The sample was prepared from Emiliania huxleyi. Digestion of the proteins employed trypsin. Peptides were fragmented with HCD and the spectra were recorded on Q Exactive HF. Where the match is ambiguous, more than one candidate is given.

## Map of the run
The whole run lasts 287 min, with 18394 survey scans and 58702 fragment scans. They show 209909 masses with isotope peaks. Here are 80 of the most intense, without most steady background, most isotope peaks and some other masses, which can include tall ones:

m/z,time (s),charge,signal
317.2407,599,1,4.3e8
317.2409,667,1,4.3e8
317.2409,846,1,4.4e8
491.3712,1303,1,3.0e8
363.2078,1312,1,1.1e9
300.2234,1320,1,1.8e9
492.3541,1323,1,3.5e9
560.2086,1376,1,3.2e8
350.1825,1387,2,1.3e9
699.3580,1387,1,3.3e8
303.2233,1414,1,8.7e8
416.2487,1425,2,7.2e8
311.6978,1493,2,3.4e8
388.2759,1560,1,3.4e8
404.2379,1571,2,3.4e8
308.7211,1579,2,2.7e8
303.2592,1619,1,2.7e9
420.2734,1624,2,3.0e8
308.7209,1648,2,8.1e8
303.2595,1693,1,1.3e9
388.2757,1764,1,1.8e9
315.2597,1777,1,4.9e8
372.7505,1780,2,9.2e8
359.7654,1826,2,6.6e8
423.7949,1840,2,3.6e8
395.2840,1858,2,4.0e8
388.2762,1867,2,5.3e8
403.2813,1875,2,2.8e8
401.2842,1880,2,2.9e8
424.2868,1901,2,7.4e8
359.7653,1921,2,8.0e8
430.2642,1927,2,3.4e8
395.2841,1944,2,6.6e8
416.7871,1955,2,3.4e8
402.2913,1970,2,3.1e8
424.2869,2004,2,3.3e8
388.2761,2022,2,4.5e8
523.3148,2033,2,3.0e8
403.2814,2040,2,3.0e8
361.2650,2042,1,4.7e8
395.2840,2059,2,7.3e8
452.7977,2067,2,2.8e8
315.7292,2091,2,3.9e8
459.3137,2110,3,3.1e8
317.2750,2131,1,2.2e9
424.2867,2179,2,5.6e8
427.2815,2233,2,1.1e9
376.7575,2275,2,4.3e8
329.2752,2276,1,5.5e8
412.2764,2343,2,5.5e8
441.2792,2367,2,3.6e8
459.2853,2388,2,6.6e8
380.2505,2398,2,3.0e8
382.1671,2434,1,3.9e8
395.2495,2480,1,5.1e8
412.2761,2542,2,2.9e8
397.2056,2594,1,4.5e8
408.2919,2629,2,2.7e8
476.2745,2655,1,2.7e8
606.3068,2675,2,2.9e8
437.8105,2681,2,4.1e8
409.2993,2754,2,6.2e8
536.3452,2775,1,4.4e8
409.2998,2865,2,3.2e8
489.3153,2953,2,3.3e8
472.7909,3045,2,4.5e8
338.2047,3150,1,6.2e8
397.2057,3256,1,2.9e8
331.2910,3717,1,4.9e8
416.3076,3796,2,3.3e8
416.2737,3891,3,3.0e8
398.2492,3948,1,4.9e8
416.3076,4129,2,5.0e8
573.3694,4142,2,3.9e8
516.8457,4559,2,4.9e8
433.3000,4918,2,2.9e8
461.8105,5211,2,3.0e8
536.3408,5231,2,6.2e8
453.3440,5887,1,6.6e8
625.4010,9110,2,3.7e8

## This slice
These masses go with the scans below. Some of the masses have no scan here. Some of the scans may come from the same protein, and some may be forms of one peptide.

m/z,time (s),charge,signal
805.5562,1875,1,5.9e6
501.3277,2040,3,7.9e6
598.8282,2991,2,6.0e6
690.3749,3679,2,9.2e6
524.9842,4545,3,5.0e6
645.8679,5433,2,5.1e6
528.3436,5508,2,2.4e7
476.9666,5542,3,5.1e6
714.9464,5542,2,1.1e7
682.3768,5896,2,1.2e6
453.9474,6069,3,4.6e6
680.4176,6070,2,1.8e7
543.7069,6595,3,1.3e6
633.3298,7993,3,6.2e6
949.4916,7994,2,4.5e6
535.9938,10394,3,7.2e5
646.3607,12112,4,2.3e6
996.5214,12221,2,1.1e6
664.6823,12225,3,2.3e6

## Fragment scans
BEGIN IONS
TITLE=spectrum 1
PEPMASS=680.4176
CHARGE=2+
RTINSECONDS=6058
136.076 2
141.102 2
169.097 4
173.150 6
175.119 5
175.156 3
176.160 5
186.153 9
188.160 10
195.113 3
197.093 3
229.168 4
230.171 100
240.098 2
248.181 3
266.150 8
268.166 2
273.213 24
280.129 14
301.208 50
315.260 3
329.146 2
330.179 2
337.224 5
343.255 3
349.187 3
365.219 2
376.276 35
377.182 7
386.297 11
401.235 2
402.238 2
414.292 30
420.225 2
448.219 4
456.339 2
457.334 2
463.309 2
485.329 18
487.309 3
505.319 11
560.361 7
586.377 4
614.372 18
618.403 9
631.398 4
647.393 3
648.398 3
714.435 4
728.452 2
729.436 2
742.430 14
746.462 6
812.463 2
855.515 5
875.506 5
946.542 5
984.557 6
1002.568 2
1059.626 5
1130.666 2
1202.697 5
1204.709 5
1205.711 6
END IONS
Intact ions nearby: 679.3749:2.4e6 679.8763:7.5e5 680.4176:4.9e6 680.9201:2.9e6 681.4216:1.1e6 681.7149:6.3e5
Marked peaks: 376.276 (y1), 505.319 (y2), 618.403 (y3), 746.462 (y4), 875.506 (y5), 946.542 (y6), 1059.626 (y7), 301.208 (b1), 414.292 (b2), 485.329 (b3), 614.372 (b4), 742.430 (b5), 855.515 (b6), 984.557 (b7), 487.309 (y2-H2O), 728.452 (y4-H2O), 729.436 (y4-NH3), 365.219 (y4-NH3++), 273.213 (a1), 386.297 (a2), 457.334 (a3), 586.377 (a4), 714.435 (a5), 329.146 (int(AEQ)), 230.171 (cleaved tag)
Top hit: [TMT6plex]-ALAEQLEK[TMT6plex], 0.98
Source protein: Small ribosomal subunit protein uS3c (rps3, Q4G359)

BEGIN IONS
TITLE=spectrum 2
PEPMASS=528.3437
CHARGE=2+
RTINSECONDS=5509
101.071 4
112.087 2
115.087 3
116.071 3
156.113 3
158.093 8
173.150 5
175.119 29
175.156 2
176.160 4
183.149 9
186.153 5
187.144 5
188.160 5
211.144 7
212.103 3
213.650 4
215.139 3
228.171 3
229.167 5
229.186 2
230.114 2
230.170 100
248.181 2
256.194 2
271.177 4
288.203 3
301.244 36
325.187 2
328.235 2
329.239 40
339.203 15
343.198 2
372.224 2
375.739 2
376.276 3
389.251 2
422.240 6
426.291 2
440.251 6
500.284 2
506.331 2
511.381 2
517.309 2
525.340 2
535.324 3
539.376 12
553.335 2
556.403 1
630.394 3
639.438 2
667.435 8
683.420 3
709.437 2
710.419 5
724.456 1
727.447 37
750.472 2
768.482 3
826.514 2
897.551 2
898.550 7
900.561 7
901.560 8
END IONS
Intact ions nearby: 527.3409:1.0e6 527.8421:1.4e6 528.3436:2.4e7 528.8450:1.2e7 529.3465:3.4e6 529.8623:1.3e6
Marked peaks: 175.119 (y1), 288.203 (y2), 389.251 (y3), 517.309 (y4), 630.394 (y5), 727.447 (y6), 329.239 (b1), 426.291 (b2), 539.376 (b3), 667.435 (b4), 768.482 (b5), 158.093 (y1-NH3), 271.177 (y2-NH3), 372.224 (y3-NH3), 500.284 (y4-NH3), 709.437 (y6-H2O), 710.419 (y6-NH3), 750.472 (b5-H2O), 301.244 (a1), 511.381 (a3), 639.438 (a4), 183.149 (int(PL-CO)), 187.144 (int(TL-CO)), 211.144 (int(PL)), 212.103 (int(QT-H2O)), 215.139 (int(TL)), 230.114 (int(QT)), 325.187 (int(LQT-H2O)), 339.203 (int(PLQ)), 343.198 (int(LQT)), 440.251 (int(PLQT)), 553.335 (int(PLQTL)), 101.071 (Q immonium), 112.087 (R-NH3 immonium), 230.170 (cleaved tag)
Top hit: [TMT6plex]-VPLQTLR, 0.99
Source protein: Small ribosomal subunit protein uS3c (rps3, Q4G359)

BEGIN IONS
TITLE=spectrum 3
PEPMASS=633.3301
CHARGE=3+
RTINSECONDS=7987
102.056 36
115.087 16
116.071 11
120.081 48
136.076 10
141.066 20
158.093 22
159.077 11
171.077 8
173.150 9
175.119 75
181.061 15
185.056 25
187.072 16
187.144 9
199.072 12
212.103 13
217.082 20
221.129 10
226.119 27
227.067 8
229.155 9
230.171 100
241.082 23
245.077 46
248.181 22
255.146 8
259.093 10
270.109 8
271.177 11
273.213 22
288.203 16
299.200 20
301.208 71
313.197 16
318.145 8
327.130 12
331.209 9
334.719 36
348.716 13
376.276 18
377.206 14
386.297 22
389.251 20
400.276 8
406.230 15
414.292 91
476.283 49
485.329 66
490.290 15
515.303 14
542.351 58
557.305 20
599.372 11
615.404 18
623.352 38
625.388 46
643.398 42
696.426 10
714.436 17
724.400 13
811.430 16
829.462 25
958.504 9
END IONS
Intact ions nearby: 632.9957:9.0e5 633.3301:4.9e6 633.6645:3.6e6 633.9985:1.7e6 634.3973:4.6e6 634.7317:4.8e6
Marked peaks: 175.119 (y1), 288.203 (y2), 389.251 (y3), 476.283 (y4), 623.352 (y5), 724.400 (y6), 811.430 (y7), 301.208 (b1), 414.292 (b2), 485.329 (b3), 542.351 (b4), 643.398 (b5), 714.436 (b6), 829.462 (b7), 958.504 (b8), 158.093 (y1-NH3), 271.177 (y2-NH3), 625.388 (b5-H2O), 696.426 (b6-H2O), 273.213 (a1), 386.297 (a2), 615.404 (a5), 141.066 (int(GT-H2O)), 159.077 (int(GT)), 187.072 (int(AD)), 199.072 (int(ES-H2O)), 217.082 (int(ES)), 227.067 (int(DE-H2O)), 241.082 (int(EE-H2O)), 245.077 (int(DE)), 259.093 (int(EE)), 102.056 (E immonium), 120.081 (F immonium), 230.171 (cleaved tag)
Top hit: [TMT6plex]-AIAGTADEESTFSTLR, 0.99
Source protein: Small ribosomal subunit protein uS3c (rps3, Q4G359)

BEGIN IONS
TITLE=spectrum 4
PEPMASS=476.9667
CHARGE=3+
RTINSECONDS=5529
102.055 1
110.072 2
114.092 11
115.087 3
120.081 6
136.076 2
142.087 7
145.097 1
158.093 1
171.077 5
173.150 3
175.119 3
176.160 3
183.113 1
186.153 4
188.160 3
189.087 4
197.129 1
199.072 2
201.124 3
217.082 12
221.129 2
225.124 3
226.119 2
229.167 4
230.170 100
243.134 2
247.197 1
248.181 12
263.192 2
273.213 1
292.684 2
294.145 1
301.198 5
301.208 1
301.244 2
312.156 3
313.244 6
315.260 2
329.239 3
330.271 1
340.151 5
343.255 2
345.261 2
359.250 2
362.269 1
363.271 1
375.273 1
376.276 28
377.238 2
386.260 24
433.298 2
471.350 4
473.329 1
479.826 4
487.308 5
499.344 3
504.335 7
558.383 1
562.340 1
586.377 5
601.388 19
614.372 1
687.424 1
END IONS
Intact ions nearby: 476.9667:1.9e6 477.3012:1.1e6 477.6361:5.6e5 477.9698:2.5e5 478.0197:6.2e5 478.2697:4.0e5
Marked peaks: 376.276 (y1), 504.335 (y2), 601.388 (y3), 301.198 (y3++), 479.826 (y4++), 142.087 (b1), 243.134 (b2), 359.250 (y1-NH3), 487.308 (y2-NH3), 292.684 (y3-NH3++), 225.124 (b2-H2O), 340.151 (b3-H2O), 114.092 (a1), 586.377 (int(DIK[TMT6plex])), 687.424 (int(TDIK[TMT6plex])), 230.170 (cleaved tag)
Top hit: [Acetyl]-VTDIK[TMT6plex]PQK[TMT6plex], 0.99
Source protein: Mg-protoporphyrin IX chelatase (chlI, Q4G388)

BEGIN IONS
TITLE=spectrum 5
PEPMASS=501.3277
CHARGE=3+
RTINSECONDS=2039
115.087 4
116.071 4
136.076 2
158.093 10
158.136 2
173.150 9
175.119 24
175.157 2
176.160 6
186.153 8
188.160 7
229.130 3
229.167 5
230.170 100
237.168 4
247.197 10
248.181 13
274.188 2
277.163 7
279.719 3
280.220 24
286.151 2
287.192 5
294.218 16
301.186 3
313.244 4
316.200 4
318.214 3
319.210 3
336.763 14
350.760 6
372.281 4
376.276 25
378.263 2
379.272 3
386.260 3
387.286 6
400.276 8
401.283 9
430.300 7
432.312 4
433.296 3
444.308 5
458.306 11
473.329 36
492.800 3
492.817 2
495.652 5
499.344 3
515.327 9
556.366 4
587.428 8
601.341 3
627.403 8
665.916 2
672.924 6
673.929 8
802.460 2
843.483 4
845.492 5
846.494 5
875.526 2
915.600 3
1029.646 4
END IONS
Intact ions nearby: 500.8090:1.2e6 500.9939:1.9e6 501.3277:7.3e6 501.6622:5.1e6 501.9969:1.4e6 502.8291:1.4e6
Marked peaks: 376.276 (y1), 473.329 (y2), 237.168 (y2++), 802.460 (y5), 587.428 (b1), 294.218 (b1++), 350.760 (b2++), 401.283 (b3++), 915.600 (b4), 458.306 (b4++), 1029.646 (b5), 515.327 (b5++), 495.652 (prec-NH3+++), 230.170 (cleaved tag)
Top hit: [TMT6plex]-K[TMT6plex]LTNNPK[TMT6plex], 0.99
Source protein: Small ribosomal subunit protein uS3c (rps3, Q4G359)

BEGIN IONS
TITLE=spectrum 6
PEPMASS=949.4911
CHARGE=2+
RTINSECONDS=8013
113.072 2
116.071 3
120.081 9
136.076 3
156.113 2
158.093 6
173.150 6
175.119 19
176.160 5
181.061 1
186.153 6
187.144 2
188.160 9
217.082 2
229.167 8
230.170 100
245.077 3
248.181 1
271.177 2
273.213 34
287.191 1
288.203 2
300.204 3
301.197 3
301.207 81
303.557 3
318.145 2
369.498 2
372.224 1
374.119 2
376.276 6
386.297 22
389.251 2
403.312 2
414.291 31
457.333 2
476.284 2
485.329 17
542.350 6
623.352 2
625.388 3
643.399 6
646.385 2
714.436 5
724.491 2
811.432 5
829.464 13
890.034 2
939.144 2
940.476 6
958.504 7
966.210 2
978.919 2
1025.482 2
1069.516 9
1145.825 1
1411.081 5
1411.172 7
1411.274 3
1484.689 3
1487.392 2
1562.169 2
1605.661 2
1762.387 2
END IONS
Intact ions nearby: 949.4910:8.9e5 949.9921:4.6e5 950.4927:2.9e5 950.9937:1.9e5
Same neutral mass as scan 3, at another charge and at about the same time. Shared peaks include that scan's b7, b8, y1, y2, y3, y4, y5 and y7.
Marked peaks: 175.119 (y1), 288.203 (y2), 389.251 (y3), 476.284 (y4), 623.352 (y5), 811.432 (y7), 940.476 (y8), 1069.516 (y9), 1484.689 (y14), 301.207 (b1), 414.291 (b2), 485.329 (b3), 542.350 (b4), 643.399 (b5), 714.436 (b6), 829.464 (b7), 958.504 (b8), 158.093 (y1-NH3), 271.177 (y2-NH3), 372.224 (y3-NH3), 625.388 (b5-H2O), 273.213 (a1), 386.297 (a2), 457.333 (a3), 217.082 (int(ES)), 245.077 (int(DE)), 374.119 (int(DEE)), 120.081 (F immonium), 230.170 (cleaved tag)
Top hit: [TMT6plex]-AIAGTADEESTFSTLR, 0.99
Source protein: Small ribosomal subunit protein uS3c (rps3, Q4G359)

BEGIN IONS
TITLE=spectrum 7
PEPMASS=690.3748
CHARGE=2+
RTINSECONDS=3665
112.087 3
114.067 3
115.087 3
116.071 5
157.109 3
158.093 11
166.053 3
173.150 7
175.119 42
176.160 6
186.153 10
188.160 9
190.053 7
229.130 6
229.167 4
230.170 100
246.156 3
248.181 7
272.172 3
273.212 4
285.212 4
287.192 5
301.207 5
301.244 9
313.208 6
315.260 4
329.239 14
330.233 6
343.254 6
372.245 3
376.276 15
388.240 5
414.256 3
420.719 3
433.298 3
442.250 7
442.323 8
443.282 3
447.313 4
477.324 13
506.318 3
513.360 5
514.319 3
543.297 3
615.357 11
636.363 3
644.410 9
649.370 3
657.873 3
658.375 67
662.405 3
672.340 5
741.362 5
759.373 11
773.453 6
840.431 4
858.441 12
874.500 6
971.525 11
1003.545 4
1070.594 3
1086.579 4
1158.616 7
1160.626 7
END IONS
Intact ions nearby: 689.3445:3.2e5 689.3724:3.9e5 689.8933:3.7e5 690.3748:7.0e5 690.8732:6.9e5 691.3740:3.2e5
Marked peaks: 175.119 (y1), 246.156 (y2), 644.410 (y6), 773.453 (y7), 874.500 (y8), 1003.545 (y9), 157.109 (y1-H2O), 158.093 (y1-NH3), 229.130 (y2-NH3), 442.250 (b2-CH4SO), 543.297 (b3-CH4SO), 672.340 (b4-CH4SO), 759.373 (b5-CH4SO), 858.441 (b6-CH4SO), 971.525 (b7-CH4SO), 1070.594 (b8-CH4SO), 658.375 (prec-CH4SO++), 112.087 (R-NH3 immonium), 230.170 (cleaved tag)
Top hit: [TMT6plex]-M[Oxidation]ETESVLVAR, 0.99
Source protein: Small ribosomal subunit protein uS3c (rps3, Q4G359)

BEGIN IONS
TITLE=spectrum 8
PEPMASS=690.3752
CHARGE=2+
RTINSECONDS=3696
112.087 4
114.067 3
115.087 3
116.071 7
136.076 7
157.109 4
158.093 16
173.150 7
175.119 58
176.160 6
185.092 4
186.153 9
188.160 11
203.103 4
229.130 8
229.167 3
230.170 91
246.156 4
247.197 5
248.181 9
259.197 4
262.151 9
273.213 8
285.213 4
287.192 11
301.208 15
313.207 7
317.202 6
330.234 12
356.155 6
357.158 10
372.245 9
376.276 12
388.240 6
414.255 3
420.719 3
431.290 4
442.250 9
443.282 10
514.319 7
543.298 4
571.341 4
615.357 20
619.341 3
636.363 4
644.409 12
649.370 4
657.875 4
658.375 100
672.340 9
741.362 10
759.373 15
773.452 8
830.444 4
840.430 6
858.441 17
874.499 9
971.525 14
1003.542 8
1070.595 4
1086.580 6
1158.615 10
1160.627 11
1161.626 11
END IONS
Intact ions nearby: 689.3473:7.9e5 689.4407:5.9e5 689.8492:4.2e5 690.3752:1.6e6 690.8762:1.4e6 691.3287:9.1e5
Same precursor as scan 7. Recurring here: that scan's y1, y2, y6, y7, y8 and y9.
Marked peaks: 175.119 (y1), 246.156 (y2), 644.409 (y6), 773.452 (y7), 874.499 (y8), 1003.542 (y9), 157.109 (y1-H2O), 158.093 (y1-NH3), 229.130 (y2-NH3), 442.250 (b2-CH4SO), 543.298 (b3-CH4SO), 672.340 (b4-CH4SO), 759.373 (b5-CH4SO), 858.441 (b6-CH4SO), 971.525 (b7-CH4SO), 1070.595 (b8-CH4SO), 658.375 (prec-CH4SO++), 112.087 (R-NH3 immonium), 230.170 (cleaved tag)
Top hit: [TMT6plex]-M[Oxidation]ETESVLVAR, 0.99
Source protein: Small ribosomal subunit protein uS3c (rps3, Q4G359)

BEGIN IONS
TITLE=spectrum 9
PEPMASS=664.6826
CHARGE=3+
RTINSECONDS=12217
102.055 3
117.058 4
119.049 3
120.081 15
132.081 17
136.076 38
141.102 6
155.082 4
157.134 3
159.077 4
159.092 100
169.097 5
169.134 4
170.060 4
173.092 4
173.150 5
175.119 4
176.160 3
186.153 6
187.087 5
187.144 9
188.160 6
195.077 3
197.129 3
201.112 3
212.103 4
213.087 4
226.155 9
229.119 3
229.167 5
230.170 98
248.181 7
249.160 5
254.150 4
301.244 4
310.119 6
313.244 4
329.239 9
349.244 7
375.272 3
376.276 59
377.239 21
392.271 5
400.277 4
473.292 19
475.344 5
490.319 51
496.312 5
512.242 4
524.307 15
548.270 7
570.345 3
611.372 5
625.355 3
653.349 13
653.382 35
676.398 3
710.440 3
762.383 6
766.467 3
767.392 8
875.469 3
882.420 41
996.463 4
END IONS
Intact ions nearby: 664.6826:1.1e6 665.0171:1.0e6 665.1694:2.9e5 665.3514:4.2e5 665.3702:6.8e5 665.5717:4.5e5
Marked peaks: 376.276 (y1), 490.319 (y2), 653.382 (y3), 766.467 (y4), 377.239 (b1), 524.307 (b2), 653.349 (b3), 767.392 (b4), 882.420 (b5), 473.292 (y2-NH3), 349.244 (a1), 496.312 (a2), 625.355 (a3), 159.077 (int(GT)), 102.055 (E immonium), 120.081 (F immonium), 136.076 (Y immonium), 159.092 (W immonium), 230.170 (cleaved tag)
Top hit: [TMT6plex]-FFENDWGTLYNK[TMT6plex], 0.99
Source protein: Small ribosomal subunit protein uS3c (rps3, Q4G359)

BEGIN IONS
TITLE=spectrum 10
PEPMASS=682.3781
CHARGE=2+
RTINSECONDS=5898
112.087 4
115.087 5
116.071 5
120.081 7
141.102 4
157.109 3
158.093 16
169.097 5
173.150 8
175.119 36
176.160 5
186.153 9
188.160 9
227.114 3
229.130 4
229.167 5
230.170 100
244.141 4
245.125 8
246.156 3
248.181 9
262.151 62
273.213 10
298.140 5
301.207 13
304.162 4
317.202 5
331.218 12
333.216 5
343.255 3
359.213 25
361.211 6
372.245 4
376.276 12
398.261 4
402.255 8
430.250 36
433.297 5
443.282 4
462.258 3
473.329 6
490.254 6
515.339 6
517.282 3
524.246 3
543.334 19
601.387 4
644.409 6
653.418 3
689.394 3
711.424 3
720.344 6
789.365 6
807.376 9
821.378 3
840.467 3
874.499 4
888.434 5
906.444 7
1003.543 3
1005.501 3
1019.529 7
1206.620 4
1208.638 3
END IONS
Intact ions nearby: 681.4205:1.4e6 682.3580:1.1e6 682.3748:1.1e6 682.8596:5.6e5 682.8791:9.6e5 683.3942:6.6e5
Against scan 7, this peptide measures about 15.99 Da lighter. Recurring here: that scan's y1, y2, y6, y8 and y9.
Marked peaks: 175.119 (y1), 246.156 (y2), 644.409 (y6), 874.499 (y8), 1003.543 (y9), 361.211 (b1), 490.254 (b2), 720.344 (b4), 807.376 (b5), 906.444 (b6), 1019.529 (b7), 157.109 (y1-H2O), 158.093 (y1-NH3), 229.130 (y2-NH3), 789.365 (b5-H2O), 888.434 (b6-H2O), 333.216 (a1), 462.258 (a2), 112.087 (R-NH3 immonium), 230.170 (cleaved tag)
Top hit: [TMT6plex]-METESVLVAR, 0.99
Source protein: Small ribosomal subunit protein uS3c (rps3, Q4G359)

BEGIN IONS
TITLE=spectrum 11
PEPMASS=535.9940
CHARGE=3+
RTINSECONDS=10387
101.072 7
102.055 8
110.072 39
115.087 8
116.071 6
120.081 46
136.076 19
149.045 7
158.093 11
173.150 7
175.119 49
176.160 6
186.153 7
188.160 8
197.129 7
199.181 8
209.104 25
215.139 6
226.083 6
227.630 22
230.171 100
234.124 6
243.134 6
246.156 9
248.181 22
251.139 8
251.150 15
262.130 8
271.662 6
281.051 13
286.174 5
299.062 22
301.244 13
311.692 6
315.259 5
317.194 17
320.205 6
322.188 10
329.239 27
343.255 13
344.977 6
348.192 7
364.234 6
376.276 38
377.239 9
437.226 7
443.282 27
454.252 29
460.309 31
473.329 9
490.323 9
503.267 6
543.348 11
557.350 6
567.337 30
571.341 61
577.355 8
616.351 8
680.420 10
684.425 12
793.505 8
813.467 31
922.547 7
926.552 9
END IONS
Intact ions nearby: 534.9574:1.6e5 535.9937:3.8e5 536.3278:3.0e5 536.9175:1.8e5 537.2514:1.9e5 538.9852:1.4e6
Marked peaks: 175.119 (y1), 246.156 (y2), 317.194 (y3), 454.252 (y4), 227.630 (y4++), 567.337 (y5), 680.420 (y6), 793.505 (y7), 922.547 (y8), 329.239 (b1), 443.282 (b2), 571.341 (b3), 684.425 (b4), 813.467 (b5), 926.552 (b6), 158.093 (y1-NH3), 437.226 (y4-NH3), 301.244 (a1), 543.348 (a3), 209.104 (int(HA)), 215.139 (int(LE-CO)), 243.134 (int(LE)), 251.150 (int(IH)), 322.188 (int(IHA)), 364.234 (int(LIH)), 101.072 (Q immonium), 102.055 (E immonium), 110.072 (H immonium), 230.171 (cleaved tag)
Top hit: [TMT6plex]-VNQLELLIHAAR, 0.99
Source protein: Small ribosomal subunit protein uS3c (rps3, Q4G359)

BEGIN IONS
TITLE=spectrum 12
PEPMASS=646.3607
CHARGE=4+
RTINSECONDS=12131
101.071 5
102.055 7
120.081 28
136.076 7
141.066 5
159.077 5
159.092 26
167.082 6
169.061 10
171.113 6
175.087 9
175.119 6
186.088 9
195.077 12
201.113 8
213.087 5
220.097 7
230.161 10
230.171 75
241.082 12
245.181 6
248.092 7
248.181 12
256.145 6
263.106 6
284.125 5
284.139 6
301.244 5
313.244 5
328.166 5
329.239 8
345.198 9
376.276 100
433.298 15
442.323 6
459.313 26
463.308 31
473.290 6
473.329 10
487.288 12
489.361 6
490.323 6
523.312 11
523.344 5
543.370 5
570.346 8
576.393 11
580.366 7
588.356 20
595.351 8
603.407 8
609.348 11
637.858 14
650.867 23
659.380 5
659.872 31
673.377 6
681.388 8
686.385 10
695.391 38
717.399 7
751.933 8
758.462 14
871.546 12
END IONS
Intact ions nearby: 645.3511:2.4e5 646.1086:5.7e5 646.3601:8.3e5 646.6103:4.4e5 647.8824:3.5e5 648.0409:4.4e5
Marked peaks: 376.276 (y1), 523.312 (y2), 487.288 (b6++), 609.348 (b8++), 659.872 (b9++), 695.391 (b10++), 751.933 (b11++), 459.313 (y2-CH4SO), 588.356 (y3-CH4SO), 717.399 (y4-CH4SO), 650.867 (b9-H2O++), 686.385 (b10-H2O++), 101.071 (Q immonium), 102.055 (E immonium), 120.081 (F immonium), 230.171 (cleaved tag)
Top hit: [TMT6plex]-TERPIFPFTAIIGQEEM[Oxidation]K[TMT6plex] selected as M+1, 0.80
Source protein: Mg-protoporphyrin IX chelatase (chlI, Q4G388), if the peptide is right

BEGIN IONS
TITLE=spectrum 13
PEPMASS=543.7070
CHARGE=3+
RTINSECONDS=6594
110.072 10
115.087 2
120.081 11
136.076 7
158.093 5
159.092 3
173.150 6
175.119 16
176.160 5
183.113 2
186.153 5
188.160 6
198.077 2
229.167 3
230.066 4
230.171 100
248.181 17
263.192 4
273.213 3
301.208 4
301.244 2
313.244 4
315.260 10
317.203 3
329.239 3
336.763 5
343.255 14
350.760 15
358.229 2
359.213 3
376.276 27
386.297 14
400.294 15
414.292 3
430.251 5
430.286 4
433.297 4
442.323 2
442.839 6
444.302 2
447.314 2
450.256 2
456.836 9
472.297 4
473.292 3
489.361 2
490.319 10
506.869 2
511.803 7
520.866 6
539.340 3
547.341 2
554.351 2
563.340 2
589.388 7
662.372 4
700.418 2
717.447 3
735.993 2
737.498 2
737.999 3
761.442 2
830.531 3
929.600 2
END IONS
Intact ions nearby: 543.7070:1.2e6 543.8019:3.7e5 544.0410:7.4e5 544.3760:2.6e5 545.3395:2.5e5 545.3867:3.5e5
Marked peaks: 376.276 (y1), 490.319 (y2), 589.388 (y3), 717.447 (y4), 830.531 (y5), 929.600 (y6), 343.255 (b1), 350.760 (b2++), 400.294 (b3++), 456.836 (b4++), 520.866 (b5++), 473.292 (y2-NH3), 700.418 (y4-NH3), 315.260 (a1), 230.171 (cleaved tag)
Top hit: [TMT6plex]-IK[TMT6plex]VIQVNK[TMT6plex], 0.99
Source protein: Small ribosomal subunit protein uS3c (rps3, Q4G359)

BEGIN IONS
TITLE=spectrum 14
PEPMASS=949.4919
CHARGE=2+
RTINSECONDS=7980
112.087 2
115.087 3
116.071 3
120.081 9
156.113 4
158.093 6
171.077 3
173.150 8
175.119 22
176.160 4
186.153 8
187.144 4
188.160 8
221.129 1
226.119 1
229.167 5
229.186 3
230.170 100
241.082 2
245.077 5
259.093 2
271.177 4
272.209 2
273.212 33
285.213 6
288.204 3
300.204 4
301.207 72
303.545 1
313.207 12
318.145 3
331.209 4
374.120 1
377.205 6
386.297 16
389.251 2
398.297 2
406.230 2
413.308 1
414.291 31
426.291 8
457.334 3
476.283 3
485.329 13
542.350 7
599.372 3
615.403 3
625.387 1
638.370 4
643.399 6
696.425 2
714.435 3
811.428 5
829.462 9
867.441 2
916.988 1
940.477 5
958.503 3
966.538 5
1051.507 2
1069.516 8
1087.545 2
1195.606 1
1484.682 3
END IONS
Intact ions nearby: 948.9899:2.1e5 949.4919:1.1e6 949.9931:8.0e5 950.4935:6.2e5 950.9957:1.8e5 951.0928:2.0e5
The same neutral mass as scan 3, in a different charge state and at about the same time. The peaks in common include scan 3's b6, b7, b8, y1, y2, y3, y4 and y7.
Marked peaks: 175.119 (y1), 288.204 (y2), 389.251 (y3), 476.283 (y4), 811.428 (y7), 940.477 (y8), 1069.516 (y9), 1484.682 (y14), 301.207 (b1), 414.291 (b2), 485.329 (b3), 542.350 (b4), 643.399 (b5), 714.435 (b6), 829.462 (b7), 958.503 (b8), 1087.545 (b9), 158.093 (y1-NH3), 271.177 (y2-NH3), 1051.507 (y9-H2O), 625.387 (b5-H2O), 696.425 (b6-H2O), 273.212 (a1), 386.297 (a2), 457.334 (a3), 615.403 (a5), 241.082 (int(EE-H2O)), 245.077 (int(DE)), 259.093 (int(EE)), 374.120 (int(DEE)), 112.087 (R-NH3 immonium), 120.081 (F immonium), 230.170 (cleaved tag)
Top hit: [TMT6plex]-AIAGTADEESTFSTLR, 0.99
Source protein: Small ribosomal subunit protein uS3c (rps3, Q4G359)

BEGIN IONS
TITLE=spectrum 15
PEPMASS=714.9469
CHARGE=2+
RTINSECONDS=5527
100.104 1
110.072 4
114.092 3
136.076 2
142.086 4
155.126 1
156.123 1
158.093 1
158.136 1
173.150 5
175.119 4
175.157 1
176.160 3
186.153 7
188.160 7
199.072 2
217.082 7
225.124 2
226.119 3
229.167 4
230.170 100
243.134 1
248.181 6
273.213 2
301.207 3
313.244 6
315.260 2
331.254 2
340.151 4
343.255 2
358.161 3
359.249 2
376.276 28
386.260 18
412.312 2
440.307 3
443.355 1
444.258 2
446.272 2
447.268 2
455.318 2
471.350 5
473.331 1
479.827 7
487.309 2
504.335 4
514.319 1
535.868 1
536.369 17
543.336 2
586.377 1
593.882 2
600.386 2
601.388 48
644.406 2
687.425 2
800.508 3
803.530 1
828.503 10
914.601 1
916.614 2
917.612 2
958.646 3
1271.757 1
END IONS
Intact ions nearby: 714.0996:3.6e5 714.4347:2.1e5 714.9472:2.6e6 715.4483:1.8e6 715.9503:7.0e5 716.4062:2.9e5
The same neutral mass as scan 4, in a different charge state and at about the same time. Recurring here: scan 4's b1, b2, y1, y2, y3 and y4++.
Marked peaks: 376.276 (y1), 504.335 (y2), 601.388 (y3), 958.646 (y4), 479.827 (y4++), 536.369 (y5++), 593.882 (y6++), 644.406 (y7++), 142.086 (b1), 243.134 (b2), 358.161 (b3), 828.503 (b5), 359.249 (y1-NH3), 487.309 (y2-NH3), 225.124 (b2-H2O), 340.151 (b3-H2O), 114.092 (a1), 800.508 (a5), 586.377 (int(DIK[TMT6plex])), 687.425 (int(TDIK[TMT6plex])), 230.170 (cleaved tag)
Top hit: [Acetyl]-VTDIK[TMT6plex]PQK[TMT6plex], 0.99
Source protein: Mg-protoporphyrin IX chelatase (chlI, Q4G388)

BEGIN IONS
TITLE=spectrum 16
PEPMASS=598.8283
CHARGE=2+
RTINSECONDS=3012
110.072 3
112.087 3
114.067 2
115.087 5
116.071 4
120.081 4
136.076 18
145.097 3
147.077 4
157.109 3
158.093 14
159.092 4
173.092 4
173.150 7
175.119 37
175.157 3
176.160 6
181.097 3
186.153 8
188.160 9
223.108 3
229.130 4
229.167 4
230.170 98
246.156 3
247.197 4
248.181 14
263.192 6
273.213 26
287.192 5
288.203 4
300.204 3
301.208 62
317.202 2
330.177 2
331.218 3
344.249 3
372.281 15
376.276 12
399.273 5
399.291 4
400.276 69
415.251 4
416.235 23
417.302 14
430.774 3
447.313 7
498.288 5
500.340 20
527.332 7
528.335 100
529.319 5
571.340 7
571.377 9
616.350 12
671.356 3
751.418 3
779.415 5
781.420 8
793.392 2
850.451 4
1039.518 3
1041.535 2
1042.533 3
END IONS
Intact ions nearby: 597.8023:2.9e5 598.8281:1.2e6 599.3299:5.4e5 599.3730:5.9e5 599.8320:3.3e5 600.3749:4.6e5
Marked peaks: 175.119 (y1), 246.156 (y2), 781.420 (y7), 301.208 (b1), 416.235 (b2), 529.319 (b3), 616.350 (b4), 779.415 (b5), 850.451 (b6), 157.109 (y1-H2O), 158.093 (y1-NH3), 229.130 (y2-NH3), 330.177 (y3-NH3), 273.213 (a1), 751.418 (a5), 112.087 (R-NH3 immonium), 136.076 (Y immonium), 230.170 (cleaved tag)
Top hit: [TMT6plex]-ADISYATAR, 0.99
Source protein: Small ribosomal subunit protein uS3c (rps3, Q4G359)

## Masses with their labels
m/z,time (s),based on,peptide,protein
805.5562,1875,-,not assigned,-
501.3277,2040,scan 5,[TMT6plex]-K[TMT6plex]LTNNPK[TMT6plex],rps3
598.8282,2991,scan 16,[TMT6plex]-ADISYATAR,rps3
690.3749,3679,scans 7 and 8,[TMT6plex]-M[Oxidation]ETESVLVAR,rps3
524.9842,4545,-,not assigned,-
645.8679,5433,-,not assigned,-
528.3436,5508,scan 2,[TMT6plex]-VPLQTLR,rps3
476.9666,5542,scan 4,[Acetyl]-VTDIK[TMT6plex]PQK[TMT6plex],chlI
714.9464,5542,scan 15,[Acetyl]-VTDIK[TMT6plex]PQK[TMT6plex],chlI
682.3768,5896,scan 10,[TMT6plex]-METESVLVAR,rps3
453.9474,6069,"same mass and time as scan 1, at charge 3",[TMT6plex]-ALAEQLEK[TMT6plex],rps3
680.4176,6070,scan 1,[TMT6plex]-ALAEQLEK[TMT6plex],rps3
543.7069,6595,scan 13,[TMT6plex]-IK[TMT6plex]VIQVNK[TMT6plex],rps3
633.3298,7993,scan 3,[TMT6plex]-AIAGTADEESTFSTLR,rps3
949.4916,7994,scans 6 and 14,[TMT6plex]-AIAGTADEESTFSTLR,rps3
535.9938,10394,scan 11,[TMT6plex]-VNQLELLIHAAR,rps3
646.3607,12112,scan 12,[TMT6plex]-TERPIFPFTAIIGQEEM[Oxidation]K[TMT6plex] selected as M+1 (uncertain),"chlI, if the peptide is right"
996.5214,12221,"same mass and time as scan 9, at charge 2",[TMT6plex]-FFENDWGTLYNK[TMT6plex],rps3
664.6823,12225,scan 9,[TMT6plex]-FFENDWGTLYNK[TMT6plex],rps3

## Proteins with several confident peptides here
- Scans 1, 2, 3, 5, 6, 7, 8, 9, 10, 11, 13, 14 and 16: 9 peptides of Small ribosomal subunit protein uS3c (rps3, Q4G359). These scans cover residues 42-53, 65-76, 79-94, 99-105, 109-134 and 181-196 of its 216 residues.